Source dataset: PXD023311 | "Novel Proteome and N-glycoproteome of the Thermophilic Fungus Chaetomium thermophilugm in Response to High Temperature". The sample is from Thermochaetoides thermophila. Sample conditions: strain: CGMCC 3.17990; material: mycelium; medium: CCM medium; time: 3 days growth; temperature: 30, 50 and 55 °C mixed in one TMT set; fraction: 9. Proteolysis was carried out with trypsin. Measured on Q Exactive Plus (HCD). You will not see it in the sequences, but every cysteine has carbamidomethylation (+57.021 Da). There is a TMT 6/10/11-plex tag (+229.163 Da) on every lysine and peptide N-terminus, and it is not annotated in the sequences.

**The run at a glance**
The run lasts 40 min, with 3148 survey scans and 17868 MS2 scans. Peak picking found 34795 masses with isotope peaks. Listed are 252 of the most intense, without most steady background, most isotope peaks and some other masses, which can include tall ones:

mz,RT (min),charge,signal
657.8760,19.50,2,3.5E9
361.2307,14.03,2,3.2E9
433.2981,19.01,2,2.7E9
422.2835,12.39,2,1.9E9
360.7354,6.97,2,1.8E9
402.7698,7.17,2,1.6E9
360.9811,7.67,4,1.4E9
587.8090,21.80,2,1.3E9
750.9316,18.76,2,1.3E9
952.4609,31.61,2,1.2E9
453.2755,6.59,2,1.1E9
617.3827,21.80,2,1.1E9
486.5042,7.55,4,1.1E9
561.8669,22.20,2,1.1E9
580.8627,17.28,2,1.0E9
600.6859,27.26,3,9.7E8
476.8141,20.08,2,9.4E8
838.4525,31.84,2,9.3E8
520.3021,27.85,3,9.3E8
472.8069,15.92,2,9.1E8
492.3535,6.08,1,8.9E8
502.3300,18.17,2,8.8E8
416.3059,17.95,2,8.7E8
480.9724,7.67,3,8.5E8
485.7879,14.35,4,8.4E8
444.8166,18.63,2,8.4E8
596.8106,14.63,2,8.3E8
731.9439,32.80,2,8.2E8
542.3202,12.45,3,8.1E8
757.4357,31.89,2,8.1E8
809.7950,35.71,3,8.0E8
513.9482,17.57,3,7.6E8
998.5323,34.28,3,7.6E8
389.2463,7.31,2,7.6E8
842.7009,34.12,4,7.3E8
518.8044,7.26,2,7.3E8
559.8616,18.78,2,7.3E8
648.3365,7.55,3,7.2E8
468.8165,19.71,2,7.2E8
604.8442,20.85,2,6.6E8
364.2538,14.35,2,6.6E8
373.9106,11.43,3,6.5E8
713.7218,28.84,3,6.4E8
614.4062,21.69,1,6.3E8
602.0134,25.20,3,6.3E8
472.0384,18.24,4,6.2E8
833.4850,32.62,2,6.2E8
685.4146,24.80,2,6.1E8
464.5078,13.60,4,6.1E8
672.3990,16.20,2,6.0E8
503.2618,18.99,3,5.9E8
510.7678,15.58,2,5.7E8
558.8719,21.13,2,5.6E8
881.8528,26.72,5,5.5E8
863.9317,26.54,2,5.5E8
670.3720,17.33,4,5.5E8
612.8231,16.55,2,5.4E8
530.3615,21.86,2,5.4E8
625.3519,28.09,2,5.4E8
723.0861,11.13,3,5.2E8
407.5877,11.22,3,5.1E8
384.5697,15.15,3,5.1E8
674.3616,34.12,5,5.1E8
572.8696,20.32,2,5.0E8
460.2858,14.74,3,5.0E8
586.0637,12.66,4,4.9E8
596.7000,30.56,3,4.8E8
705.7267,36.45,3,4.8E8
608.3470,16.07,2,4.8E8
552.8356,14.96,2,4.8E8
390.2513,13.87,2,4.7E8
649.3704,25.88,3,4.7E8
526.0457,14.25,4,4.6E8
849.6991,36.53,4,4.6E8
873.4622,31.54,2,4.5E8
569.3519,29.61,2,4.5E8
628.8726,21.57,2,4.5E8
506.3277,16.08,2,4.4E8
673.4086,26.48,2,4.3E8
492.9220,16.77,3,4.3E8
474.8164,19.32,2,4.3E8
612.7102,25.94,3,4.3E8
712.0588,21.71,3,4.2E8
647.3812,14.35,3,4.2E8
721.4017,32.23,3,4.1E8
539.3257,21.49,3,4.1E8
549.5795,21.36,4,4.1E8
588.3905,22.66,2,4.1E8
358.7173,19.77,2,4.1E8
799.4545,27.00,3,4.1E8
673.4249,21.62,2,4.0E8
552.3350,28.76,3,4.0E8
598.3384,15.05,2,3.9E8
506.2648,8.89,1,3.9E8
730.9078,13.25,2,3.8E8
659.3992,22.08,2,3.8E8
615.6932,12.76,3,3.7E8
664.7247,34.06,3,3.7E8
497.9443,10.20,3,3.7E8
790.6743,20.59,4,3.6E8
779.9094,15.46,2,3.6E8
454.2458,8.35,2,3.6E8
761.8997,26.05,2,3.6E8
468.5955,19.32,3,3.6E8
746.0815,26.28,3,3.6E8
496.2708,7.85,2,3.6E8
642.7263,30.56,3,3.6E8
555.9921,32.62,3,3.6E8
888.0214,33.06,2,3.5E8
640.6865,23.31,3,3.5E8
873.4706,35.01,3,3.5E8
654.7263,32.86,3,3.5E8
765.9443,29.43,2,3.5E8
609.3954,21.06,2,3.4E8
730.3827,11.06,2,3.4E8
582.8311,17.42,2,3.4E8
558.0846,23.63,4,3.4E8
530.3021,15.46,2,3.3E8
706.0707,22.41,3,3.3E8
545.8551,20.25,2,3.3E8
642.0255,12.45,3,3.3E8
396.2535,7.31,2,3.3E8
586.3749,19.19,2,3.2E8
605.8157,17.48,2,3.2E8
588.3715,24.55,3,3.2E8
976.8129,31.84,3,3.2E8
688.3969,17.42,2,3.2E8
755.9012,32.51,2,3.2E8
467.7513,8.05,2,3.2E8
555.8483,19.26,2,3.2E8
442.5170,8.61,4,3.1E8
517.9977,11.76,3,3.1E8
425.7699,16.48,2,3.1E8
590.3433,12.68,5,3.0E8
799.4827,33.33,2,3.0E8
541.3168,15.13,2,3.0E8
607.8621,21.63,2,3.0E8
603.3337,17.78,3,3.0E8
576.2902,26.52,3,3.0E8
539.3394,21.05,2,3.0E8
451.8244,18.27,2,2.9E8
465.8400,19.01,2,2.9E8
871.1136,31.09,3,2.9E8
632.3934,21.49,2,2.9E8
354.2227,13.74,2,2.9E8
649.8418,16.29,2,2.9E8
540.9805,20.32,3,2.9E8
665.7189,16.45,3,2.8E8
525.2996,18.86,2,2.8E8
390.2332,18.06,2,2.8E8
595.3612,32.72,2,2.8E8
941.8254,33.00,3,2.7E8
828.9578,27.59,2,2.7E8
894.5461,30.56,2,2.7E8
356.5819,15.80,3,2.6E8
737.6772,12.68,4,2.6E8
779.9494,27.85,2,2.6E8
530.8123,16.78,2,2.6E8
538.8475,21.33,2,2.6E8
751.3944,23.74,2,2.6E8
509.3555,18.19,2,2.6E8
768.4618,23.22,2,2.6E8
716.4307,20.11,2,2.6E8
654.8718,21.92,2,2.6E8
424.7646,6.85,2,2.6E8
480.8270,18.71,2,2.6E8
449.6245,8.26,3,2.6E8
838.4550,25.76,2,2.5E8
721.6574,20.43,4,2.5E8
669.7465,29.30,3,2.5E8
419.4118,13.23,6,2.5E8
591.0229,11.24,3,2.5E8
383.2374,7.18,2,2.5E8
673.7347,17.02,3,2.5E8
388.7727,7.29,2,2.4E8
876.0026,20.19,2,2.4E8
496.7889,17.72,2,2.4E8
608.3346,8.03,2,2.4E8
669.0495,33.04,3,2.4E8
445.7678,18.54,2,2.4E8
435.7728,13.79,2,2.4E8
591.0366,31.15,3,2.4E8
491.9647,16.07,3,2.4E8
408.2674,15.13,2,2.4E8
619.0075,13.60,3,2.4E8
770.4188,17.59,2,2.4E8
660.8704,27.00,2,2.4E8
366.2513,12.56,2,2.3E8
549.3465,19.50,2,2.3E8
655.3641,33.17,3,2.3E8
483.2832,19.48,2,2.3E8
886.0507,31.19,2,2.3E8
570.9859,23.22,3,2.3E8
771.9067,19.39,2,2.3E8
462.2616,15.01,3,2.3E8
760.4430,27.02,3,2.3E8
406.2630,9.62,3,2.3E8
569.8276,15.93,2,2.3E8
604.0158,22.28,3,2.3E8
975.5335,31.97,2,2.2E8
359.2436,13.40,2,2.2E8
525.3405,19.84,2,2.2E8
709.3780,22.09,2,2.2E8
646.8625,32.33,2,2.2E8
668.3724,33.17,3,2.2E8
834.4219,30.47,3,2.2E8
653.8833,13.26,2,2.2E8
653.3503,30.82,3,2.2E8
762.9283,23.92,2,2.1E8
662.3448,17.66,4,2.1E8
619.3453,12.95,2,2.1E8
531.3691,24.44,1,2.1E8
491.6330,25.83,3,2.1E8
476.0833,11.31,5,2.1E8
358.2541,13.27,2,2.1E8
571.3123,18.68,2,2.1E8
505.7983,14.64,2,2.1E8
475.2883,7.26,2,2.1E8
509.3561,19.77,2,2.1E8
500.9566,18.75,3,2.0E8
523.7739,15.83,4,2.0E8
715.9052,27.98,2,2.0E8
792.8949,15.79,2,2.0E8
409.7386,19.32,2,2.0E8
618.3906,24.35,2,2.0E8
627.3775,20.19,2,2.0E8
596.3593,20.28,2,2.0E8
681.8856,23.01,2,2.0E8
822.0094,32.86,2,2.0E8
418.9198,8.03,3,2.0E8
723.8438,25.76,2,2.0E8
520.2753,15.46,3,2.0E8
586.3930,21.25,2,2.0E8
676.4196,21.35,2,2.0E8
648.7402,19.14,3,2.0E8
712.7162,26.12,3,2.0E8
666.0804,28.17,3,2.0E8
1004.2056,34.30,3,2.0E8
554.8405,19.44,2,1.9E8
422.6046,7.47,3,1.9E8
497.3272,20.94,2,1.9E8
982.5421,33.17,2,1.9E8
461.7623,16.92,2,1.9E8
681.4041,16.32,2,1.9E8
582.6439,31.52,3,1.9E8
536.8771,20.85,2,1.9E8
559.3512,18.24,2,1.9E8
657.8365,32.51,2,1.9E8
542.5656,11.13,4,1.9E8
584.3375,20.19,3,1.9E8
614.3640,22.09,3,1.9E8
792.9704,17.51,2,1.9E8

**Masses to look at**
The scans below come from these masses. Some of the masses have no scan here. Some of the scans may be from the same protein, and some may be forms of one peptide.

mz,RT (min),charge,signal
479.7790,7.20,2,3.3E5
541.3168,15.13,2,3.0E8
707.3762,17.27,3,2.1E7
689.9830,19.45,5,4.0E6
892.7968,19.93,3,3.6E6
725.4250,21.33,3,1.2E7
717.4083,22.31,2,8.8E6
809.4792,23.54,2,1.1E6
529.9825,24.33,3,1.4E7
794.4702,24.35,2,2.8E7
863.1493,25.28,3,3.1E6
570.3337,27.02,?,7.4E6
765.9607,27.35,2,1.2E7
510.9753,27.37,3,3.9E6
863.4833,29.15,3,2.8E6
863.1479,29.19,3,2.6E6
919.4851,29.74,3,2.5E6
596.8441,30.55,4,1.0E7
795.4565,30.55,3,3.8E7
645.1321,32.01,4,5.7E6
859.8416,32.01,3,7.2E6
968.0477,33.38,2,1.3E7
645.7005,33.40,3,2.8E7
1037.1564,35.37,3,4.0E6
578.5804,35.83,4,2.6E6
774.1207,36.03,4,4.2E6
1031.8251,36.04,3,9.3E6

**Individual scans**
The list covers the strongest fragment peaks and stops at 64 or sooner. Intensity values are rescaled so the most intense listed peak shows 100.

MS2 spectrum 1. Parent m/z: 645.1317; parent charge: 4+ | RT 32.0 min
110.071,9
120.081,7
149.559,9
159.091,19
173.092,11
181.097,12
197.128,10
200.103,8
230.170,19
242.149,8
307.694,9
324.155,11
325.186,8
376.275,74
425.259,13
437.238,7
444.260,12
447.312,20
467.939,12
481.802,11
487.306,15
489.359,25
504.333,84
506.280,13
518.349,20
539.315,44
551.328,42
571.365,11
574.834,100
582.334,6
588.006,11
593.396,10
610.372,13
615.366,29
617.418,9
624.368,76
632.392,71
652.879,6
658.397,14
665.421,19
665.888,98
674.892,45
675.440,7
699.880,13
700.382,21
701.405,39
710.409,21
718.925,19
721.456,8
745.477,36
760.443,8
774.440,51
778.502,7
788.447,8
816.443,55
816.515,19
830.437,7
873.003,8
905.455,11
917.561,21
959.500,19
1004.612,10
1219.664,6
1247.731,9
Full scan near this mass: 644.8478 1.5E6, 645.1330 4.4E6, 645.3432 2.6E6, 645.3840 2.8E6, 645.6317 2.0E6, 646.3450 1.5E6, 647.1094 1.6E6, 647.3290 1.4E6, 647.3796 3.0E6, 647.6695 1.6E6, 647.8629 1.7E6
Peptide matches: {"LLHQQLDAVTAQITALQQK": 0.99}
Explained peaks: H immonium = 110.071; int TA = 173.092; int AQ = 200.103; whole tag = 230.170; int QL = 242.149; y1 = 376.275; b5^2+ = 425.259; b6^2+ = 481.802; y2-NH3 = 487.306; y2 = 504.333; b7^2+ = 539.315; b8^2+ = 574.834; b3 = 593.396; b9^2+ = 624.368; y3 = 632.392; b10^2+ = 674.892; b11-H2O^2+ = 701.405; b11^2+ = 710.409; b4 = 721.456; y4 = 745.477; b12^2+ = 774.440; y5 = 816.515; y6 = 917.561; b9 = 1247.731

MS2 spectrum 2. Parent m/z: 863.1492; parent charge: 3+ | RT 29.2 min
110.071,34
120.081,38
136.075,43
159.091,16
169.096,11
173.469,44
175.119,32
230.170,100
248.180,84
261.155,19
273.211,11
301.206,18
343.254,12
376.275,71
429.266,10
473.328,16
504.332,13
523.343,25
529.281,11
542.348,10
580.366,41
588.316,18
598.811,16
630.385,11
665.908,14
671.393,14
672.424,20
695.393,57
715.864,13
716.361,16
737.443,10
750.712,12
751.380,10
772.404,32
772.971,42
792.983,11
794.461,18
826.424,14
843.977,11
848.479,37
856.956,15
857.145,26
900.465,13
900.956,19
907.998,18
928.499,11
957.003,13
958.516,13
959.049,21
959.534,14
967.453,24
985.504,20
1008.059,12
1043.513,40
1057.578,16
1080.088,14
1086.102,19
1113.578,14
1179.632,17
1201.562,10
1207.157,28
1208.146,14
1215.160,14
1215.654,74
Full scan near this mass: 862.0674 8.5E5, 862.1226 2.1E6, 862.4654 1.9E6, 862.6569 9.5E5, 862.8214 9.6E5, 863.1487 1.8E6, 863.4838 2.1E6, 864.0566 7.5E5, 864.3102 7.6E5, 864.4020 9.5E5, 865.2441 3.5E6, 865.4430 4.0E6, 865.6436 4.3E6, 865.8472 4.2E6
Peptide matches: {"AQLEQEN[+0.9840]ATLKETVVGLER": 0.99}
Explained peaks: y1 = 175.119; whole tag = 230.170; a1 = 273.211; b1 = 301.206; b2 = 429.266; b3 = 542.348; y9^2+ = 630.385; b4 = 671.393; y11^2+ = 737.443; y12^2+ = 772.971; precursor-H2O^3+ = 857.145; b12^2+ = 907.998; b6 = 928.499; b13^2+ = 958.516; b14^2+ = 1008.059; b7 = 1043.513; b15^2+ = 1057.578; y17^2+ = 1080.088; b16^2+ = 1086.102; b18^2+ = 1207.157

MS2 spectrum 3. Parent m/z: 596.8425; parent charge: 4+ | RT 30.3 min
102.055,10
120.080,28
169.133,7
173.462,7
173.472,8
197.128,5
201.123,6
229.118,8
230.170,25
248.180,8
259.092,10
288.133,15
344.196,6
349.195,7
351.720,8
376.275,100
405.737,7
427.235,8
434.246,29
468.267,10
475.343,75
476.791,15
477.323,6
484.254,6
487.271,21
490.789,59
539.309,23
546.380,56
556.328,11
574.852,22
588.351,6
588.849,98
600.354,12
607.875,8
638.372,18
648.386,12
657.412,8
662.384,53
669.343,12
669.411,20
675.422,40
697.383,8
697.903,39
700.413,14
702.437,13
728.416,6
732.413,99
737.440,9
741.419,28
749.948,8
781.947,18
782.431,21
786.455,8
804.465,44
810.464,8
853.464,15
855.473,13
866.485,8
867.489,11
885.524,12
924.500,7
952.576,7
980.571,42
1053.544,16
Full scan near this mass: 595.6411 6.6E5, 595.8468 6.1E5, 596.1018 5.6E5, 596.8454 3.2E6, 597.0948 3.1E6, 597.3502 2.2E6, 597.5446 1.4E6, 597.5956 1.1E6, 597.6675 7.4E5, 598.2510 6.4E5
Peptide matches: {"AGTTHLGLPVFASVEEAVK": 0.99}
Explained peaks: E immonium = 102.055; F immonium = 120.080; int PV-CO = 169.133; int PV = 197.128; int VE-CO = 201.123; int VE = 229.118; whole tag = 230.170; int EE = 259.092; int PVF = 344.196; b5^2+ = 349.195; y1 = 376.275; b6^2+ = 405.737; b7^2+ = 434.246; y2 = 475.343; y7-NH3^2+ = 487.271; b8^2+ = 490.789; y3 = 546.380; b10^2+ = 588.849; y4-H2O = 657.412; b11^2+ = 662.384; y4 = 675.422; b5 = 697.383; b12^2+ = 697.903; b13-H2O^2+ = 732.413; b13^2+ = 741.419; b14-H2O^2+ = 781.947; y5-H2O = 786.455; y5 = 804.465; b6 = 810.464; b15^2+ = 855.473; b7 = 867.489; y6-H2O = 885.524; a8 = 952.576; b8 = 980.571

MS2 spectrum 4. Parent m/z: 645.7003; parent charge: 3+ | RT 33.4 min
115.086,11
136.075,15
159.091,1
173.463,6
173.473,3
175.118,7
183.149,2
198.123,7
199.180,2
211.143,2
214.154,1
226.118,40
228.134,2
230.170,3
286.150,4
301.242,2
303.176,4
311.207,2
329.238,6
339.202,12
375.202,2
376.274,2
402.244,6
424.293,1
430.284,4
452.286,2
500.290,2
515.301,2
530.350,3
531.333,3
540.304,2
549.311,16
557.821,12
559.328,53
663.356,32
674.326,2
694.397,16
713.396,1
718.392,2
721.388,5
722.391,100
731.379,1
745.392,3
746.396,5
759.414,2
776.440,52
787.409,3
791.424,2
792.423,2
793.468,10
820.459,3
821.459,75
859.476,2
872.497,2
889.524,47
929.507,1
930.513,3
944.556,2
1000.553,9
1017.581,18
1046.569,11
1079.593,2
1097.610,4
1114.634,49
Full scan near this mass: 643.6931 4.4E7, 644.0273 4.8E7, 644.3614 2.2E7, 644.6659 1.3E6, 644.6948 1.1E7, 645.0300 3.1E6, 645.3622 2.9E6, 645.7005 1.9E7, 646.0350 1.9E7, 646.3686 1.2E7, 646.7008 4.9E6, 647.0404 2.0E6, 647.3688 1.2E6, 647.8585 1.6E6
Peptide matches: {"VTEYVPQIINFVQR": 0.99}
Explained peaks: Y immonium = 136.075; y1 = 175.118; int PQ-CO = 198.123; int PQ = 226.118; int IN = 228.134; whole tag = 230.170; y2-NH3 = 286.150; a1 = 301.242; y2 = 303.176; b1 = 329.238; int PQI = 339.202; int INF = 375.202; y3 = 402.244; b2 = 430.284; int PQII = 452.286; a3 = 531.333; y4 = 549.311; y9^2+ = 557.821; b3 = 559.328; y5 = 663.356; a4 = 694.397; int PQIINF = 713.396; b4 = 722.391; y6-NH3 = 759.414; y6 = 776.440; a5 = 793.468; b5 = 821.459; y7-NH3 = 872.497; y7 = 889.524; y8-NH3 = 1000.553; y8 = 1017.581; b7 = 1046.569; y9-NH3 = 1097.610; y9 = 1114.634

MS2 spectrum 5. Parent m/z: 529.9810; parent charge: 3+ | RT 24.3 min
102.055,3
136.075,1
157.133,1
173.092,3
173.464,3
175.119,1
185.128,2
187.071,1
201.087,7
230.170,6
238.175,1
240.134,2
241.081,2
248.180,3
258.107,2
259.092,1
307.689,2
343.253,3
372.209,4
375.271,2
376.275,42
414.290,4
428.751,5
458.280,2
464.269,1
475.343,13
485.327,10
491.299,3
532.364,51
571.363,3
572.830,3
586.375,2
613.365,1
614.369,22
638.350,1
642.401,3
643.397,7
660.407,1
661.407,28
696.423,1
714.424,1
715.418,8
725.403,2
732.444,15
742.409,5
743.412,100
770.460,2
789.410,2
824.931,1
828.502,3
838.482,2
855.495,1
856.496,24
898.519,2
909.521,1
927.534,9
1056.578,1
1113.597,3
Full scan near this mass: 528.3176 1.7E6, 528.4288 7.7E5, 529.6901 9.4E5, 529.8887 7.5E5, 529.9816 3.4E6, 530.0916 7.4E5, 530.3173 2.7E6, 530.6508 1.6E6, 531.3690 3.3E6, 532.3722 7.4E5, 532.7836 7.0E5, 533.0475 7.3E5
Peptide matches: {"IAAEELAEGVK": 0.99}
Explained peaks: E immonium = 102.055; int LA-CO = 157.133; int AE-CO = 173.092; int LA = 185.128; int EG = 187.071; int AE = 201.087; whole tag = 230.170; y2^2+ = 238.175; int EE-H2O = 241.081; int AEG = 258.107; int EE = 259.092; b1 = 343.253; y1 = 376.275; b2 = 414.290; y2 = 475.343; b3 = 485.327; y3 = 532.364; a4 = 586.375; b4 = 614.369; y4-H2O = 643.397; y4 = 661.407; y5-NH3 = 715.418; b5-H2O = 725.403; y5 = 732.444; b5 = 743.412; y6-NH3 = 828.502; b6-H2O = 838.482; b6 = 856.496; b7-H2O = 909.521; b7 = 927.534; b8 = 1056.578; b9 = 1113.597

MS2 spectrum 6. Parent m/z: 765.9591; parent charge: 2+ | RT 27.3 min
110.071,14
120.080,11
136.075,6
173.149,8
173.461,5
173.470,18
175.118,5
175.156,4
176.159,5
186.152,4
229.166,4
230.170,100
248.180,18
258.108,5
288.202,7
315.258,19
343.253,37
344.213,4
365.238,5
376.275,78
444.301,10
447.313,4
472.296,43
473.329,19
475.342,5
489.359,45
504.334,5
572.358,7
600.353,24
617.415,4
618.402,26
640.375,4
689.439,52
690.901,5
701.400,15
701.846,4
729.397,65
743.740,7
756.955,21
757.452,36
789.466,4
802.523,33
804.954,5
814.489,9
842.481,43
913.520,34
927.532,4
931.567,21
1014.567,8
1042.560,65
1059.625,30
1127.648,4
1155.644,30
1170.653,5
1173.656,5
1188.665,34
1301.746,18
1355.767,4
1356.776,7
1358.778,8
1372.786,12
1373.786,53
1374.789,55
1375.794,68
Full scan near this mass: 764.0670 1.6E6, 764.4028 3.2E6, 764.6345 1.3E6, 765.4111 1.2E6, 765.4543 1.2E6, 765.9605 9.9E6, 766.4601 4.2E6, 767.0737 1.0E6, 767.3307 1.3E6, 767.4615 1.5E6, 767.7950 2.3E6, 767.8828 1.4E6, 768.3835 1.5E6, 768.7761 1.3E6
Peptide matches: {"LEQEIAEIK": 0.99}
Explained peaks: whole tag = 230.170; int EQ = 258.108; a1 = 315.258; b1 = 343.253; y1 = 376.275; a2 = 444.301; b2 = 472.296; y2 = 489.359; a3 = 572.358; b3 = 600.353; y3 = 618.402; y4 = 689.439; a4 = 701.400; b4 = 729.397; precursor-H2O^2+ = 756.955; precursor-NH3^2+ = 757.452; y5 = 802.523; a5 = 814.489; b5 = 842.481; b6 = 913.520; y6 = 931.567; a7 = 1014.567; b7 = 1042.560; y7 = 1059.625; a8 = 1127.648; b8 = 1155.644; y8-H2O = 1170.653; y8 = 1188.665

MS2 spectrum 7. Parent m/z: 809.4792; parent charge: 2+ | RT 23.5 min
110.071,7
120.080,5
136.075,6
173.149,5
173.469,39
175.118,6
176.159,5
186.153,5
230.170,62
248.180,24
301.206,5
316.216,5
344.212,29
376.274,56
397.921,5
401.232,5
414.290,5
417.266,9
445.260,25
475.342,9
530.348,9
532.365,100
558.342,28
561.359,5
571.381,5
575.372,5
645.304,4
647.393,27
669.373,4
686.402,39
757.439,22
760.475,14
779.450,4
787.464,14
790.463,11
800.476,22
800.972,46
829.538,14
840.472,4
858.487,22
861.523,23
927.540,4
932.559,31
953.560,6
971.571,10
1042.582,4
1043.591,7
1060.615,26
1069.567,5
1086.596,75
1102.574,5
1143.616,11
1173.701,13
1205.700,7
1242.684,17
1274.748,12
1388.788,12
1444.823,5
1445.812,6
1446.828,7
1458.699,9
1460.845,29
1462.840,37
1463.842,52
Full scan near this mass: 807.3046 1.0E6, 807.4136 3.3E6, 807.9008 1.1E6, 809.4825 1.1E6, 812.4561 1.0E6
Peptide matches: {"NTLQATLDGVK": 0.99}
Explained peaks: whole tag = 230.170; a1 = 316.216; b1 = 344.212; y1 = 376.274; a2 = 417.266; b2 = 445.260; y2 = 475.342; a3 = 530.348; y3 = 532.365; b3 = 558.342; y4 = 647.393; b4-NH3 = 669.373; b4 = 686.402; b5 = 757.439; y5 = 760.475; precursor-H2O^2+ = 800.476; precursor-NH3^2+ = 800.972; b6-H2O = 840.472; b6 = 858.487; y6 = 861.523; y7 = 932.559; b7-H2O = 953.560; b7 = 971.571; y8-NH3 = 1043.591; y8 = 1060.615; b8-NH3 = 1069.567; b8 = 1086.596; b9 = 1143.616; y9 = 1173.701; b10 = 1242.684; y10 = 1274.748
Another precursor seems to contribute: AIFTQPTGVVK [z=2] - b2 = 414.290; b3 = 561.359; b5 = 790.463; y6 = 829.538; y9 = 1205.700

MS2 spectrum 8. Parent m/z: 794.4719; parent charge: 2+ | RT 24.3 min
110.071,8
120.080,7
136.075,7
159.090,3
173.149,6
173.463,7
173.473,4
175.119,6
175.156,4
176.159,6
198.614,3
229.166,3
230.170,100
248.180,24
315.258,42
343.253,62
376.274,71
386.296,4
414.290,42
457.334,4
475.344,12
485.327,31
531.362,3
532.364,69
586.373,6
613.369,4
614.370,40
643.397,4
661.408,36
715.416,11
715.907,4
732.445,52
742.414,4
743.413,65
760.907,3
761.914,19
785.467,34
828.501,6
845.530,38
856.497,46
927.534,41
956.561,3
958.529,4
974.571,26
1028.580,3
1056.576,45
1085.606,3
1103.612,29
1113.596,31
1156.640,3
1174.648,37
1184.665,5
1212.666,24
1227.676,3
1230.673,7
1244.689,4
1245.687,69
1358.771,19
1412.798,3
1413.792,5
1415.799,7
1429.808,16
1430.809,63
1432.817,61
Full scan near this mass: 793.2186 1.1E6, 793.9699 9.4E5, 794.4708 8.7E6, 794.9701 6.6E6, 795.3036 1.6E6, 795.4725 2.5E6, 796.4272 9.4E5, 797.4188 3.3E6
Same neutral mass as scan 5, in a different charge state and at about the same time. Shared peaks include that scan's b7, b8, b9, y1, y2, y3, y4 and y5.
Peptide matches: {"IAAEELAEGVK": 0.99}
Explained peaks: whole tag = 230.170; a1 = 315.258; b1 = 343.253; y1 = 376.274; a2 = 386.296; b2 = 414.290; a3 = 457.334; y2 = 475.344; b3 = 485.327; y3 = 532.364; a4 = 586.373; b4 = 614.370; y4-H2O = 643.397; y4 = 661.408; y5-NH3 = 715.416; y5 = 732.445; b5 = 743.413; precursor-H2O^2+ = 785.467; y6-NH3 = 828.501; y6 = 845.530; b6 = 856.497; b7 = 927.534; y7-H2O = 956.561; y7 = 974.571; a8 = 1028.580; b8 = 1056.576; y8-H2O = 1085.606; y8 = 1103.612; b9 = 1113.596; y9-H2O = 1156.640; y9 = 1174.648; a10 = 1184.665; b10 = 1212.666; y10-H2O = 1227.676; y10 = 1245.687

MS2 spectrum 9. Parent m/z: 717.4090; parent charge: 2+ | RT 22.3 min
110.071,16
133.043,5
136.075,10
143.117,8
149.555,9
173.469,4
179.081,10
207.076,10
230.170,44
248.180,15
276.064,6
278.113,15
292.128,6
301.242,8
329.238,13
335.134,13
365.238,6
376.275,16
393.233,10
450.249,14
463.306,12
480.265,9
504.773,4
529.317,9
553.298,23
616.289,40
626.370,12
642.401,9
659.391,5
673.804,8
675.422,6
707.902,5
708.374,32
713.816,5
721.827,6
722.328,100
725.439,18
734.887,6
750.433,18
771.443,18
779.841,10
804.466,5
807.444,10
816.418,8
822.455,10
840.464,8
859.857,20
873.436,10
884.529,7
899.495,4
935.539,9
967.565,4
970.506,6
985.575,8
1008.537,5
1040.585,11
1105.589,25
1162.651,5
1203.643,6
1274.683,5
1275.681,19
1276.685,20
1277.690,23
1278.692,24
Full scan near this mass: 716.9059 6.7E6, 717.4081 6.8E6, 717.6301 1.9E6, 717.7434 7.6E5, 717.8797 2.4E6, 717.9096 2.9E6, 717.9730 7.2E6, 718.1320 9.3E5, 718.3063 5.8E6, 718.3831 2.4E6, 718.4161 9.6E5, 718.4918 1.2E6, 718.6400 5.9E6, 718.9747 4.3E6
Peptide matches: {"YSLDVYSK picked at isotope +1": 0.90}
Explained peaks: Y immonium = 136.075; whole tag = 230.170; a1 = 365.238; y1 = 376.275; b1 = 393.233; y2 = 463.306; b2 = 480.265; y3 = 626.370; precursor-H2O^2+ = 707.902; b4 = 708.374; y4 = 725.439; b5 = 807.444; y5-H2O = 822.455; y5 = 840.464; y6-H2O = 935.539; b6 = 970.506; y7 = 1040.585

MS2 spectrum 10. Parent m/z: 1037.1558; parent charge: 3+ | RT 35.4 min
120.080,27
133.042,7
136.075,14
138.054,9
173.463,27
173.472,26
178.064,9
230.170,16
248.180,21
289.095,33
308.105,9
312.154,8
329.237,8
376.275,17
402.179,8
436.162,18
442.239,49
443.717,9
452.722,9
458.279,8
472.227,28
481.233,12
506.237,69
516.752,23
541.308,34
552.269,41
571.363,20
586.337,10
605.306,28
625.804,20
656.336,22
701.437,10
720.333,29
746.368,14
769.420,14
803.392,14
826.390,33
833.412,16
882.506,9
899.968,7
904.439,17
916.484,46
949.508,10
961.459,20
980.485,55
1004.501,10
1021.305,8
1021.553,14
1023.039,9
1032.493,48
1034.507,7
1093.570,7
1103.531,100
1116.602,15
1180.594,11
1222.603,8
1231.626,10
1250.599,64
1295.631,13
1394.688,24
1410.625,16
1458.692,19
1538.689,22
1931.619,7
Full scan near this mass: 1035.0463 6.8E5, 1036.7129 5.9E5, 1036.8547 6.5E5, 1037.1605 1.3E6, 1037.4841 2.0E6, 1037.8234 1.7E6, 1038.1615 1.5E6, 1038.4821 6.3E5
Peptide matches: {"VEQCGTGAAFCQIYDSIFLDVPM[+15.9949]SR": 0.99}
Explained peaks: F immonium = 120.080; C(cam) immonium = 133.042; Y immonium = 136.075; whole tag = 230.170; int QC = 289.095; int FC = 308.105; int DVP = 312.154; b1 = 329.237; int CQI = 402.179; int FCQ = 436.162; y4-CH4SO = 442.239; b2 = 458.279; y4 = 506.237; y5-CH4SO = 541.308; b3 = 586.337; y5 = 605.306; y6-CH4SO = 656.336; y6 = 720.333; b4 = 746.368; y7-CH4SO = 769.420; b5 = 803.392; y7 = 833.412; b6 = 904.439; y8-CH4SO = 916.484; b7 = 961.459; y8 = 980.485; a8 = 1004.501; b8 = 1032.493; y9 = 1093.570; b9 = 1103.531; y10-CH4SO = 1116.602; y10 = 1180.594; a10 = 1222.603; y11-CH4SO = 1231.626; b10 = 1250.599; y11 = 1295.631; y12-CH4SO = 1394.688; b11 = 1410.625; y12 = 1458.692; b12 = 1538.689

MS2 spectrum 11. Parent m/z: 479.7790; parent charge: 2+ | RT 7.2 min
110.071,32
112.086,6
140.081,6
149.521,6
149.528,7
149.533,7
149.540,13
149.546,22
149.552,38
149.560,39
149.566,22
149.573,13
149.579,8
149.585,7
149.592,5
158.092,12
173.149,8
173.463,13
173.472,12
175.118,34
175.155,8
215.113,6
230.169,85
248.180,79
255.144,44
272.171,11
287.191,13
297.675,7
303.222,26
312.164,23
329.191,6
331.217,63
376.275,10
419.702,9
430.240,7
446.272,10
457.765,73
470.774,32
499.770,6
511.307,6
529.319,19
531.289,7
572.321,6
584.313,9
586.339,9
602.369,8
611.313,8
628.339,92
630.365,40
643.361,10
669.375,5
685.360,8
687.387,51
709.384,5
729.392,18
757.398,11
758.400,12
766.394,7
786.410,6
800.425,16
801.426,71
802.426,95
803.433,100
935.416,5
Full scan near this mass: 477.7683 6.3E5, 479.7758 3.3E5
Peptide matches: {"TPTTGPR": 0.99}
Explained peaks: R-NH3 immonium = 112.086; y1-NH3 = 158.092; y1 = 175.118; whole tag = 230.169; y2-NH3 = 255.144; y2 = 272.171; a1 = 303.222; y3-NH3 = 312.164; y3 = 329.191; b1 = 331.217; y4 = 430.240; precursor-H2O^2+ = 470.774; b3-H2O = 511.307; b3 = 529.319; y5 = 531.289; a4 = 602.369; y6-NH3 = 611.313; y6 = 628.339; b4 = 630.365; b5-H2O = 669.375; b5 = 687.387

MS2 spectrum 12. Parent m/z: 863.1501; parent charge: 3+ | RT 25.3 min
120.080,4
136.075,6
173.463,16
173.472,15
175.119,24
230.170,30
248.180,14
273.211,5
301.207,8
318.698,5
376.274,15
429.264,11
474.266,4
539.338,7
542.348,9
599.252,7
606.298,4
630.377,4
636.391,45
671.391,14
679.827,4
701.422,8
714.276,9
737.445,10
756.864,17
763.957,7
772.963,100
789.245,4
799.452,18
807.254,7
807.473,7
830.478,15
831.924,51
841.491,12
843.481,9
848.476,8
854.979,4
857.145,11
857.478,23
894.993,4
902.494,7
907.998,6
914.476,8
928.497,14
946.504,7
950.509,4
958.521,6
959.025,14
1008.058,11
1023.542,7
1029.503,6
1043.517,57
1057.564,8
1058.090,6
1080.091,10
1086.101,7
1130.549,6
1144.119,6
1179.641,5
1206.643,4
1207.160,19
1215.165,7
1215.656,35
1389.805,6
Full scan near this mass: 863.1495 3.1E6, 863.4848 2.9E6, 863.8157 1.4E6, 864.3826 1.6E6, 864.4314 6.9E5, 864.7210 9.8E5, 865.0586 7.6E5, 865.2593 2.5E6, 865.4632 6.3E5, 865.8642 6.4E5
Same precursor as scan 2, but 4 min earlier. The peaks in common include scan 2's b14^2+, b16^2+, b18^2+, y1, y9^2+, y11^2+, y12^2+ and y17^2+.
Peptide matches: {"AQLEQEN[+0.9840]ATLKETVVGLER": 0.99}
Explained peaks: y1 = 175.119; whole tag = 230.170; a1 = 273.211; b1 = 301.207; b2 = 429.264; y4 = 474.266; b3 = 542.348; y9^2+ = 630.377; b4 = 671.391; y11^2+ = 737.445; y12-H2O^2+ = 763.957; y12^2+ = 772.963; b5 = 799.452; y13^2+ = 830.478; b11^2+ = 843.481; precursor-H2O^3+ = 857.145; precursor-NH3^3+ = 857.478; y14^2+ = 894.993; y8 = 902.494; b12^2+ = 907.998; b6 = 928.497; y15-NH3^2+ = 950.509; b13^2+ = 958.521; y15^2+ = 959.025; b14^2+ = 1008.058; y16^2+ = 1023.542; b7 = 1043.517; y17^2+ = 1080.091; b16^2+ = 1086.101; y18^2+ = 1144.119; b18^2+ = 1207.160

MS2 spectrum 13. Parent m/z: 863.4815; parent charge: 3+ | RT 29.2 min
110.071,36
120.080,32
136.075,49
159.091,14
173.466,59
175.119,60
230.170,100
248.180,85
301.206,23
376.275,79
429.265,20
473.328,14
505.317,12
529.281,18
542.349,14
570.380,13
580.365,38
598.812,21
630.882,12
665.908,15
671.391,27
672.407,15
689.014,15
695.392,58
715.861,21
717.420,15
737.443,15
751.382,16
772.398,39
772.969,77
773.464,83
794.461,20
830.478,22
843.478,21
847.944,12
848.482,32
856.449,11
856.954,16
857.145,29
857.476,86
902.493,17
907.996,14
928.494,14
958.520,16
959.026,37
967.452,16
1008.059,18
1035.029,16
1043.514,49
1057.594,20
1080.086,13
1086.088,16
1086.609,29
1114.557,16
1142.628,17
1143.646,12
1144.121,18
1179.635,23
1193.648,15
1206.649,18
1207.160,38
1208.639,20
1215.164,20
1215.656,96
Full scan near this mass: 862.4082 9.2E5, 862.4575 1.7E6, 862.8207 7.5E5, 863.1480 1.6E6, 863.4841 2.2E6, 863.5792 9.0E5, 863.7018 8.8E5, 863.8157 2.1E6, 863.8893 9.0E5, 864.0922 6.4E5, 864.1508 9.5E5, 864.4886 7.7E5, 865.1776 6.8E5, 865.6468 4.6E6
Peptide matches: {"AQLEQEN[+0.9840]ATLKETVVGLER picked at isotope +1": 0.90}
Explained peaks: y1 = 175.119; whole tag = 230.170; b1 = 301.206; b2 = 429.265; b3 = 542.349; b4 = 671.391; y6 = 672.407; y11^2+ = 737.443; y12^2+ = 772.969; y12^2+ 13C = 773.464; y13^2+ = 830.478; b11^2+ = 843.478; precursor-H2O^3+ = 857.145; precursor-NH3^3+ = 857.476; y8 = 902.493; b12^2+ = 907.996; b6 = 928.494; b13^2+ = 958.520; y15^2+ = 959.026; b14^2+ = 1008.059; b7 = 1043.514; b15^2+ = 1057.594; y17^2+ = 1080.086; b16^2+ = 1086.088; b8 = 1114.557; b17^2+ = 1142.628; y18^2+ = 1144.121; b18^2+ = 1207.160

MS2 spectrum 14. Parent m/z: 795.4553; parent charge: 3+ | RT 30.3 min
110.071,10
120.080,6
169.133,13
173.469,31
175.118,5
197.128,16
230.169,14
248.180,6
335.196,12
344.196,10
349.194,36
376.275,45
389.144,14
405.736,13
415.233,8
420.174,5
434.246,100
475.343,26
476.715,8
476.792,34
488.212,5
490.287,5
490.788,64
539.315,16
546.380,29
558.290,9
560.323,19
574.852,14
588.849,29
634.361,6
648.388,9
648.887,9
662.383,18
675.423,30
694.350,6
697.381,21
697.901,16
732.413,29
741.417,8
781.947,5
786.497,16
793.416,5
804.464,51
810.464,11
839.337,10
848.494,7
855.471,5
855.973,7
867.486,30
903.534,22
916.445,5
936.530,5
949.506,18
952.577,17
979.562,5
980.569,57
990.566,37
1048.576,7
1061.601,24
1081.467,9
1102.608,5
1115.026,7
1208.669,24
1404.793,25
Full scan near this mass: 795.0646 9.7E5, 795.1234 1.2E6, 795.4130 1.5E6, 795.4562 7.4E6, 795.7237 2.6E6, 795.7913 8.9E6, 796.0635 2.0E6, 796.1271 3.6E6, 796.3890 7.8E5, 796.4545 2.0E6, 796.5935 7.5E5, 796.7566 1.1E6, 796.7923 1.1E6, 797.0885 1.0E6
Same neutral mass as scan 3, in a different charge state and at about the same time. Shared peaks include scan 3's b12^2+, b13^2+, b15^2+, y1, y2, y3, y4 and y5.
Peptide matches: {"AGTTHLGLPVFASVEEAVK": 0.99}
Explained peaks: H immonium = 110.071; F immonium = 120.080; int PV-CO = 169.133; int PV = 197.128; whole tag = 230.169; int PVF = 344.196; b5^2+ = 349.194; y1 = 376.275; b6^2+ = 405.736; int PVFA = 415.233; b7^2+ = 434.246; y2 = 475.343; b8^2+ = 490.788; b9^2+ = 539.315; y3 = 546.380; b4 = 560.323; b10^2+ = 588.849; b11^2+ = 662.383; y4 = 675.423; b5 = 697.381; b12^2+ = 697.901; b13-H2O^2+ = 732.413; b13^2+ = 741.417; b14-H2O^2+ = 781.947; y5 = 804.464; b6 = 810.464; b15^2+ = 855.471; b15^2+ 13C = 855.973; b7 = 867.486; y6 = 903.534; a8 = 952.577; b8 = 980.569; y7 = 990.566; y8 = 1061.601; y9 = 1208.669; y11 = 1404.793

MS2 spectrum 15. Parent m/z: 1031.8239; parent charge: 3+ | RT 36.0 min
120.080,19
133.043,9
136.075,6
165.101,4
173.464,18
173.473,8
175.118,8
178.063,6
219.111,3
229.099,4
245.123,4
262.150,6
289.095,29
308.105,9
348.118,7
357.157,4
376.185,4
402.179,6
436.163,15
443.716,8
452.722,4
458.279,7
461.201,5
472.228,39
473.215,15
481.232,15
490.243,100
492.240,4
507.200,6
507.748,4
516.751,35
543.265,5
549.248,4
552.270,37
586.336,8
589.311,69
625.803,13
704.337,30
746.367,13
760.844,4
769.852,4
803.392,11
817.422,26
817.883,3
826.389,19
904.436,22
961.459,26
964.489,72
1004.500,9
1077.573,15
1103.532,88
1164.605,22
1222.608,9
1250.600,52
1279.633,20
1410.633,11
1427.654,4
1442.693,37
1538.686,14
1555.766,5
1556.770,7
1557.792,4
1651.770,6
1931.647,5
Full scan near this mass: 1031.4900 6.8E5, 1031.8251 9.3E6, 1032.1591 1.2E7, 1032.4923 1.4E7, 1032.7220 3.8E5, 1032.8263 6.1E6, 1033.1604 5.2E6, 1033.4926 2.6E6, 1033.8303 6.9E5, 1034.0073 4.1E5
Compared with scan 10, the neutral mass is about 16.00 Da lighter. Shared peaks include that scan's b4, b5, b6, b7, b9, b10, b11 and b12. Shifted by that mass: that scan's y4 to 490.243, y5 to 589.311, y6 to 704.337, y7 to 817.422, y8 to 964.489.
Peptide matches: {"VEQCGTGAAFCQIYDSIFLDVPMSR": 0.99}
Explained peaks: F immonium = 120.080; C(cam) immonium = 133.043; Y immonium = 136.075; y1 = 175.118; int AF = 219.111; int PM = 229.099; y2-NH3 = 245.123; y2 = 262.150; int QC = 289.095; int FC = 308.105; int FLD = 376.185; int CQI = 402.179; int FCQ = 436.163; b2 = 458.279; y4-H2O = 472.228; y4-NH3 = 473.215; y4 = 490.243; int AFCQ = 507.200; int FCQI = 549.248; b3 = 586.336; y5 = 589.311; y6 = 704.337; b4 = 746.367; b5 = 803.392; y7 = 817.422; b6 = 904.436; b7 = 961.459; y8 = 964.489; y9 = 1077.573; b9 = 1103.532; y10 = 1164.605; a10 = 1222.608; b10 = 1250.600; y11 = 1279.633; b11 = 1410.633; y12 = 1442.693; b12 = 1538.686; y13 = 1555.766; y13 13C = 1556.770; b13 = 1651.770

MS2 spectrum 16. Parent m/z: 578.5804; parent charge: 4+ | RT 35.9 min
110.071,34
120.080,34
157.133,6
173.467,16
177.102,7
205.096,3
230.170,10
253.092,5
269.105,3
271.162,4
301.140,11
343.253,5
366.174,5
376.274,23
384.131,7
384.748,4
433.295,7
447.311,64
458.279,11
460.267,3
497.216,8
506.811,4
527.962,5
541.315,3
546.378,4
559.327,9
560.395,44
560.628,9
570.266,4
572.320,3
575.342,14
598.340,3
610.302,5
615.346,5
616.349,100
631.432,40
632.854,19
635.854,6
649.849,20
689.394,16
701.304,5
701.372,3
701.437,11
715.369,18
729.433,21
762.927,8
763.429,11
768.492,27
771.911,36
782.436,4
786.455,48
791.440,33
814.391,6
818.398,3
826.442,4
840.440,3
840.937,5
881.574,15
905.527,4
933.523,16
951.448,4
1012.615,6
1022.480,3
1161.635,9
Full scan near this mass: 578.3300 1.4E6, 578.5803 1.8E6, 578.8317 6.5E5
Peptide matches: {"IN[+0.9840]TGIGFLDHMLHALAK picked at isotope +1": 0.90}
Explained peaks: H immonium = 110.071; F immonium = 120.080; int GF-CO = 177.102; int GF = 205.096; whole tag = 230.170; int DH = 253.092; int HM = 269.105; b1 = 343.253; int LDH = 366.174; y1 = 376.274; int DHM = 384.131; y5^2+ = 384.748; y2 = 447.311; b2 = 458.279; int LDHM = 497.216; y7^2+ = 506.811; y12^3+ = 527.962; b3-H2O = 541.315; b3 = 559.327; y3 = 560.395; b13^3+ = 560.628; y8^2+ = 575.342; b4-H2O = 598.340; b4 = 616.349; y4 = 631.432; y9^2+ = 632.854; b10^2+ = 649.849; y10^2+ = 689.394; a5 = 701.437; b11^2+ = 715.369; b5 = 729.433; y11^2+ = 762.927; y11^2+ 13C = 763.429; y5 = 768.492; b12^2+ = 771.911; y12-H2O^2+ = 782.436; b6 = 786.455; y12^2+ = 791.440; b13^2+ = 840.440; b13^2+ 13C = 840.937; y6 = 881.574; a7 = 905.527; b7 = 933.523; y7 = 1012.615; b9 = 1161.635

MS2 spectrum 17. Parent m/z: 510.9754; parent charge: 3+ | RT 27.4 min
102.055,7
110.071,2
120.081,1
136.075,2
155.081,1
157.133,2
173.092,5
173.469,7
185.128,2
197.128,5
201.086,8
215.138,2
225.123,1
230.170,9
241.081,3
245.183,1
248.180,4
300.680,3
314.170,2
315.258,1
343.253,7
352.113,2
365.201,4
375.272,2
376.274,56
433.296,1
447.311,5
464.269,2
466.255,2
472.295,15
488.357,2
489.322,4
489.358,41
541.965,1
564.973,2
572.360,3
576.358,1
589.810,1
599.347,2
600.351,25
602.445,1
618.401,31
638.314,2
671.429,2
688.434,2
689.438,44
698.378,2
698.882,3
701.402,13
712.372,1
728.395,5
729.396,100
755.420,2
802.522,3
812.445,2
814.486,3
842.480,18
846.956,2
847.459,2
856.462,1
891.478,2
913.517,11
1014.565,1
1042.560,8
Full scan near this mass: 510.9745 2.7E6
The same neutral mass as scan 6, at another charge and at about the same time. The peaks in common include that scan's b5, b6, b7, y1, y2, y3, y4 and y5.
Peptide matches: {"LEQEIAEIK": 0.99}
Explained peaks: E immonium = 102.055; int IA-CO = 157.133; int AE-CO = 173.092; int IA = 185.128; int AE = 201.086; whole tag = 230.170; y2^2+ = 245.183; int EIA = 314.170; a1 = 315.258; b1 = 343.253; y1 = 376.274; b2 = 472.295; y2 = 489.358; a3 = 572.360; b3 = 600.351; y3 = 618.401; y4-H2O = 671.429; y4 = 689.438; a4 = 701.402; b4-NH3 = 712.372; b4 = 729.396; y5 = 802.522; a5 = 814.486; b5 = 842.480; b6 = 913.517; a7 = 1014.565; b7 = 1042.560

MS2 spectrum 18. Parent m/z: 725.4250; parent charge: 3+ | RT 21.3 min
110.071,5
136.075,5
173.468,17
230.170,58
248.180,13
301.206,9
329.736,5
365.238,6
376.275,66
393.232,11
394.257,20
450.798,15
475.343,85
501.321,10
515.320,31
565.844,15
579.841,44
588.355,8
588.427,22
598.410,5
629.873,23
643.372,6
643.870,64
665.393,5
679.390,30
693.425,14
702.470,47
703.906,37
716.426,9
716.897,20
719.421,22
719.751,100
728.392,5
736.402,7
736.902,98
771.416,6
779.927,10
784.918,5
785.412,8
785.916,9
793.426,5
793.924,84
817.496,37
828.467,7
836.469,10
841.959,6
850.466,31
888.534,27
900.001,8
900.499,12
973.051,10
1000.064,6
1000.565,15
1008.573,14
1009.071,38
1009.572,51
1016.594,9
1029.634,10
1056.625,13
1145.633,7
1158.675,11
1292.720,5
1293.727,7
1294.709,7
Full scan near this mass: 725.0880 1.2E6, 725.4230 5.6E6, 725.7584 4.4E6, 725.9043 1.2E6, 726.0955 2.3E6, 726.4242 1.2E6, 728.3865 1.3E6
Peptide matches: {"AKELEEQADNIVK": 0.99}
Explained peaks: whole tag = 230.170; b1 = 301.206; b2^2+ = 329.736; y1 = 376.275; b3^2+ = 394.257; b4^2+ = 450.798; y2 = 475.343; b5^2+ = 515.320; b6^2+ = 579.841; y3 = 588.427; b7^2+ = 643.870; b8^2+ = 679.390; y4 = 702.470; precursor-H2O^3+ = 719.421; precursor-NH3^3+ = 719.751; b9-NH3^2+ = 728.392; b9^2+ = 736.902; b10-H2O^2+ = 784.918; b10-NH3^2+ = 785.412; b10-NH3^2+ 13C = 785.916; b10^2+ = 793.924; y5 = 817.496; b11-NH3^2+ = 841.959; b11^2+ = 850.466; y6 = 888.534; b12^2+ = 900.001; b12^2+ 13C = 900.499; y7 = 1016.594; b5 = 1029.634; y8 = 1145.633; b6 = 1158.675

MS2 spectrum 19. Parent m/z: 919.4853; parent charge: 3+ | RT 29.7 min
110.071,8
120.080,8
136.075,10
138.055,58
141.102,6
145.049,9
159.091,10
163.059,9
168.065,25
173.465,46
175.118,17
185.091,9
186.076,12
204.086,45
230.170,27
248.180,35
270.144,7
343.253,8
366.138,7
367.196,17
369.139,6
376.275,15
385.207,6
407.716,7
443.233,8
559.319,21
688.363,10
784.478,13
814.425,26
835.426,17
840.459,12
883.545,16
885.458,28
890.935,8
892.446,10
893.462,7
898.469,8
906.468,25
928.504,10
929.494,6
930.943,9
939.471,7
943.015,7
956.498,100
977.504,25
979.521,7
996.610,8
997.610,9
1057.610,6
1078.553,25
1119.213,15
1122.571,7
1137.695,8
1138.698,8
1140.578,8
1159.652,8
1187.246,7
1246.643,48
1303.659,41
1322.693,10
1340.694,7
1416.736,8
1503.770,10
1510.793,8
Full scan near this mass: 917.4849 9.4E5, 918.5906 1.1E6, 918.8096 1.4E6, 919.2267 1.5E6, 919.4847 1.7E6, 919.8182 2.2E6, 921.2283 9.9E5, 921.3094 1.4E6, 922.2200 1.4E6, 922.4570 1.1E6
Peptide matches: {"LNNQDAAPSISLGPATAAFEPSSLR": 0.99}
Explained peaks: F immonium = 120.080; y1 = 175.118; int PS = 185.091; whole tag = 230.170; int PAT = 270.144; b1 = 343.253; int PSIS = 385.207; y5 = 559.319; y6 = 688.363; b5 = 814.425; y7 = 835.426; b6 = 885.458; y8 = 906.468; a7 = 928.504; b7-NH3 = 939.471; b7 = 956.498; y9 = 977.504; y10 = 1078.553; b9-H2O = 1122.571; b9 = 1140.578; y12 = 1246.643; y13 = 1303.659; b11-H2O = 1322.693; b11 = 1340.694; y14 = 1416.736; y15 = 1503.770; b13 = 1510.793

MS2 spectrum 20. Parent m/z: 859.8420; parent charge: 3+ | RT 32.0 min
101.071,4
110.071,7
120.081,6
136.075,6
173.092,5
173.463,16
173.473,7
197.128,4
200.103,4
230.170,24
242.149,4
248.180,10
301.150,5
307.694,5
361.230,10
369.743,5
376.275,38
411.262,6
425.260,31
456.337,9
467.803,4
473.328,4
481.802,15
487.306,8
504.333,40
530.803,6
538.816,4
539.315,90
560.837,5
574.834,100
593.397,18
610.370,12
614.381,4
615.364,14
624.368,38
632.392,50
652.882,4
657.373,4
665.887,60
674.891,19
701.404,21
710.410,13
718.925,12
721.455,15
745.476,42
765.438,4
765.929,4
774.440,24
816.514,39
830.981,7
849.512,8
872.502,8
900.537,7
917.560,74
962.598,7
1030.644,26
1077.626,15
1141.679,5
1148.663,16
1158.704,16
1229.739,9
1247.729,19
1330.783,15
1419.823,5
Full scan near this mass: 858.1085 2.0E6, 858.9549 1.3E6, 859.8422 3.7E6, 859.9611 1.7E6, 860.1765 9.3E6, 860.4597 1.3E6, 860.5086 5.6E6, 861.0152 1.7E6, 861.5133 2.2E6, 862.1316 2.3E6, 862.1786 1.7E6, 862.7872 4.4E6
Same neutral mass as scan 1, at another charge and at about the same time. Shared peaks include scan 1's b11^2+, b12^2+, y1, y2, y3, y4, y5 and y6.
Peptide matches: {"LLHQQLDAVTAQITALQQK": 0.99}
Explained peaks: Q immonium = 101.071; H immonium = 110.071; int TA = 173.092; int AQ = 200.103; whole tag = 230.170; int QL = 242.149; int TAQ = 301.150; b4^2+ = 361.230; y1 = 376.275; b5^2+ = 425.260; b2 = 456.337; b6^2+ = 481.802; y2-NH3 = 487.306; y2 = 504.333; b7-NH3^2+ = 530.803; b7^2+ = 539.315; b8^2+ = 574.834; b3 = 593.397; y3-H2O = 614.381; b9^2+ = 624.368; y3 = 632.392; b10^2+ = 674.891; b11-H2O^2+ = 701.404; b11^2+ = 710.410; b4 = 721.455; y4 = 745.476; b12-H2O^2+ = 765.438; b12-NH3^2+ = 765.929; b12^2+ = 774.440; y5 = 816.514; b13^2+ = 830.981; b5 = 849.512; b14-H2O^2+ = 872.502; y6-NH3 = 900.537; y6 = 917.560; b6 = 962.598; y7 = 1030.644; b7 = 1077.626; y8-NH3 = 1141.679; b8 = 1148.663; y8 = 1158.704; y9 = 1229.739; b9 = 1247.729; y10 = 1330.783; b11 = 1419.823

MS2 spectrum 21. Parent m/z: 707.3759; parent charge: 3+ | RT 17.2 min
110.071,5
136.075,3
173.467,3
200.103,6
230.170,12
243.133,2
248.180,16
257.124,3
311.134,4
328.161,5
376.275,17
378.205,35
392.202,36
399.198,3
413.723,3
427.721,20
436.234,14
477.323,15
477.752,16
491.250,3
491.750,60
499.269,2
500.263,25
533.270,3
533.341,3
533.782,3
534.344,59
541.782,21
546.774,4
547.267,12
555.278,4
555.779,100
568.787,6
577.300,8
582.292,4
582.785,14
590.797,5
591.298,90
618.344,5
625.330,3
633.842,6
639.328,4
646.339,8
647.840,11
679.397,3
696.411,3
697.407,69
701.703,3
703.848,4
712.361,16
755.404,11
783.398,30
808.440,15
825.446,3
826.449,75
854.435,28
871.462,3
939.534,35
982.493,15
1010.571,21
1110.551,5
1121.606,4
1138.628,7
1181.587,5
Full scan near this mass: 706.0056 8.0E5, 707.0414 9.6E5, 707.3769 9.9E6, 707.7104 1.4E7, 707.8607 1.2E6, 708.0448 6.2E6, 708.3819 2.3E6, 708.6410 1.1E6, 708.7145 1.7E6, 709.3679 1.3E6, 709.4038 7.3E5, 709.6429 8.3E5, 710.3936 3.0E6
Peptide matches: {"Q[-17.0265]GTFHAQQAIEYGTK": 0.70, "anything else": 0.30}
Explained peaks: H immonium = 110.071; Y immonium = 136.075; int AQ = 200.103; whole tag = 230.170; int IE = 243.133; int QQ = 257.124; int AQQ = 328.161; y1 = 376.275; b5^2+ = 392.202; int AQQA = 399.198; b6^2+ = 427.721; y2 = 477.323; b7^2+ = 491.750; b3 = 499.269; y3 = 534.344; b8-H2O^2+ = 546.774; b8-NH3^2+ = 547.267; b8^2+ = 555.779; b9-H2O^2+ = 582.292; b9-NH3^2+ = 582.785; b9^2+ = 591.298; a4 = 618.344; y9-NH3^2+ = 625.330; y9^2+ = 633.842; b10-NH3^2+ = 639.328; b4 = 646.339; b10^2+ = 647.840; y4-H2O = 679.397; y4 = 697.407; precursor-NH3^3+ = 701.703; b11-NH3^2+ = 703.848; b11^2+ = 712.361; a5 = 755.404; b5 = 783.398; y5-H2O = 808.440; y5 = 826.449; b6 = 854.435; y6 = 939.534; b7 = 982.493; y7 = 1010.571; b8 = 1110.551; y8-NH3 = 1121.606; y8 = 1138.628; b9 = 1181.587

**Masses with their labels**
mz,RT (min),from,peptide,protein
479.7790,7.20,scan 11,TPTTGPR,Putative microtubule binding protein (G0S410)
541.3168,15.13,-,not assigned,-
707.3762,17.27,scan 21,Q[-17.0265]GTFHAQQAIEYGTK (uncertain),"Succinate--CoA ligase [ADP-forming] subunit alpha, mitochondrial (G0SH58), if the peptide is right"
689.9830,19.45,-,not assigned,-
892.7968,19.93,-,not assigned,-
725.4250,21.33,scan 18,AKELEEQADNIVK,MLP1
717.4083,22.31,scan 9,YSLDVYSK picked at isotope +1,-
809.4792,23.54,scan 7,NTLQATLDGVK,MLP1
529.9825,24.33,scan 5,IAAEELAEGVK,cysteine--tRNA ligase (G0SEM2)
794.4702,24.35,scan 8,IAAEELAEGVK,cysteine--tRNA ligase (G0SEM2)
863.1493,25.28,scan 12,AQLEQEN[+0.9840]ATLKETVVGLER,Putative microtubule binding protein (G0S410)
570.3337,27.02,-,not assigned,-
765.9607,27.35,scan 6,LEQEIAEIK,MLP1
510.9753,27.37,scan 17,LEQEIAEIK,MLP1
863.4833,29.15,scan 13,AQLEQEN[+0.9840]ATLKETVVGLER picked at isotope +1,Putative microtubule binding protein (G0S410)
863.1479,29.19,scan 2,AQLEQEN[+0.9840]ATLKETVVGLER,Putative microtubule binding protein (G0S410)
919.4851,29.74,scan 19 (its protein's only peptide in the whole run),LNNQDAAPSISLGPATAAFEPSSLR,Methyltransferase domain-containing protein (G0SH32) (rests on one peptide)
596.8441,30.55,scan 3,AGTTHLGLPVFASVEEAVK,"Succinate--CoA ligase [ADP-forming] subunit alpha, mitochondrial (G0SH58)"
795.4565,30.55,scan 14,AGTTHLGLPVFASVEEAVK,"Succinate--CoA ligase [ADP-forming] subunit alpha, mitochondrial (G0SH58)"
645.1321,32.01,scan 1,LLHQQLDAVTAQITALQQK,MLP1
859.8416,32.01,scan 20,LLHQQLDAVTAQITALQQK,MLP1
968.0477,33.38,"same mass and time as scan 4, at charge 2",VTEYVPQIINFVQR,cysteine--tRNA ligase (G0SEM2)
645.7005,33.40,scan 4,VTEYVPQIINFVQR,cysteine--tRNA ligase (G0SEM2)
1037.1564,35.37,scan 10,VEQCGTGAAFCQIYDSIFLDVPM[+15.9949]SR,Putative microtubule binding protein (G0S410)
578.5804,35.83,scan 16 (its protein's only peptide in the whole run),IN[+0.9840]TGIGFLDHMLHALAK picked at isotope +1,Imidazoleglycerol-phosphate dehydratase (G0SGJ1) (rests on one peptide)
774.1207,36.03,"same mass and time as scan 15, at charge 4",VEQCGTGAAFCQIYDSIFLDVPMSR,Putative microtubule binding protein (G0S410)
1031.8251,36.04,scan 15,VEQCGTGAAFCQIYDSIFLDVPMSR,Putative microtubule binding protein (G0S410)

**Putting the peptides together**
- Scans 1, 6, 7, 17, 18 and 20: 4 peptides of Protein MLP1 homolog (MLP1, G0SA56, Chaetomium thermophilum). These scans cover residues 1164-1172, 1184-1202, 1455-1465 and 1612-1624 of its 2085 residues.
- Scans 2, 10, 11, 12, 13 and 15: 3 peptides of Putative microtubule binding protein (CTHT_0022150, G0S410, Chaetomium thermophilum). These scans cover residues 23-47, 146-152 and 174-192 of its 255 residues.
- Scans 4, 5 and 8: 2 peptides of cysteine--tRNA ligase (CTHT_0064250, G0SEM2, Chaetomium thermophilum). These scans cover residues 342-355 and 573-583 of its 907 residues.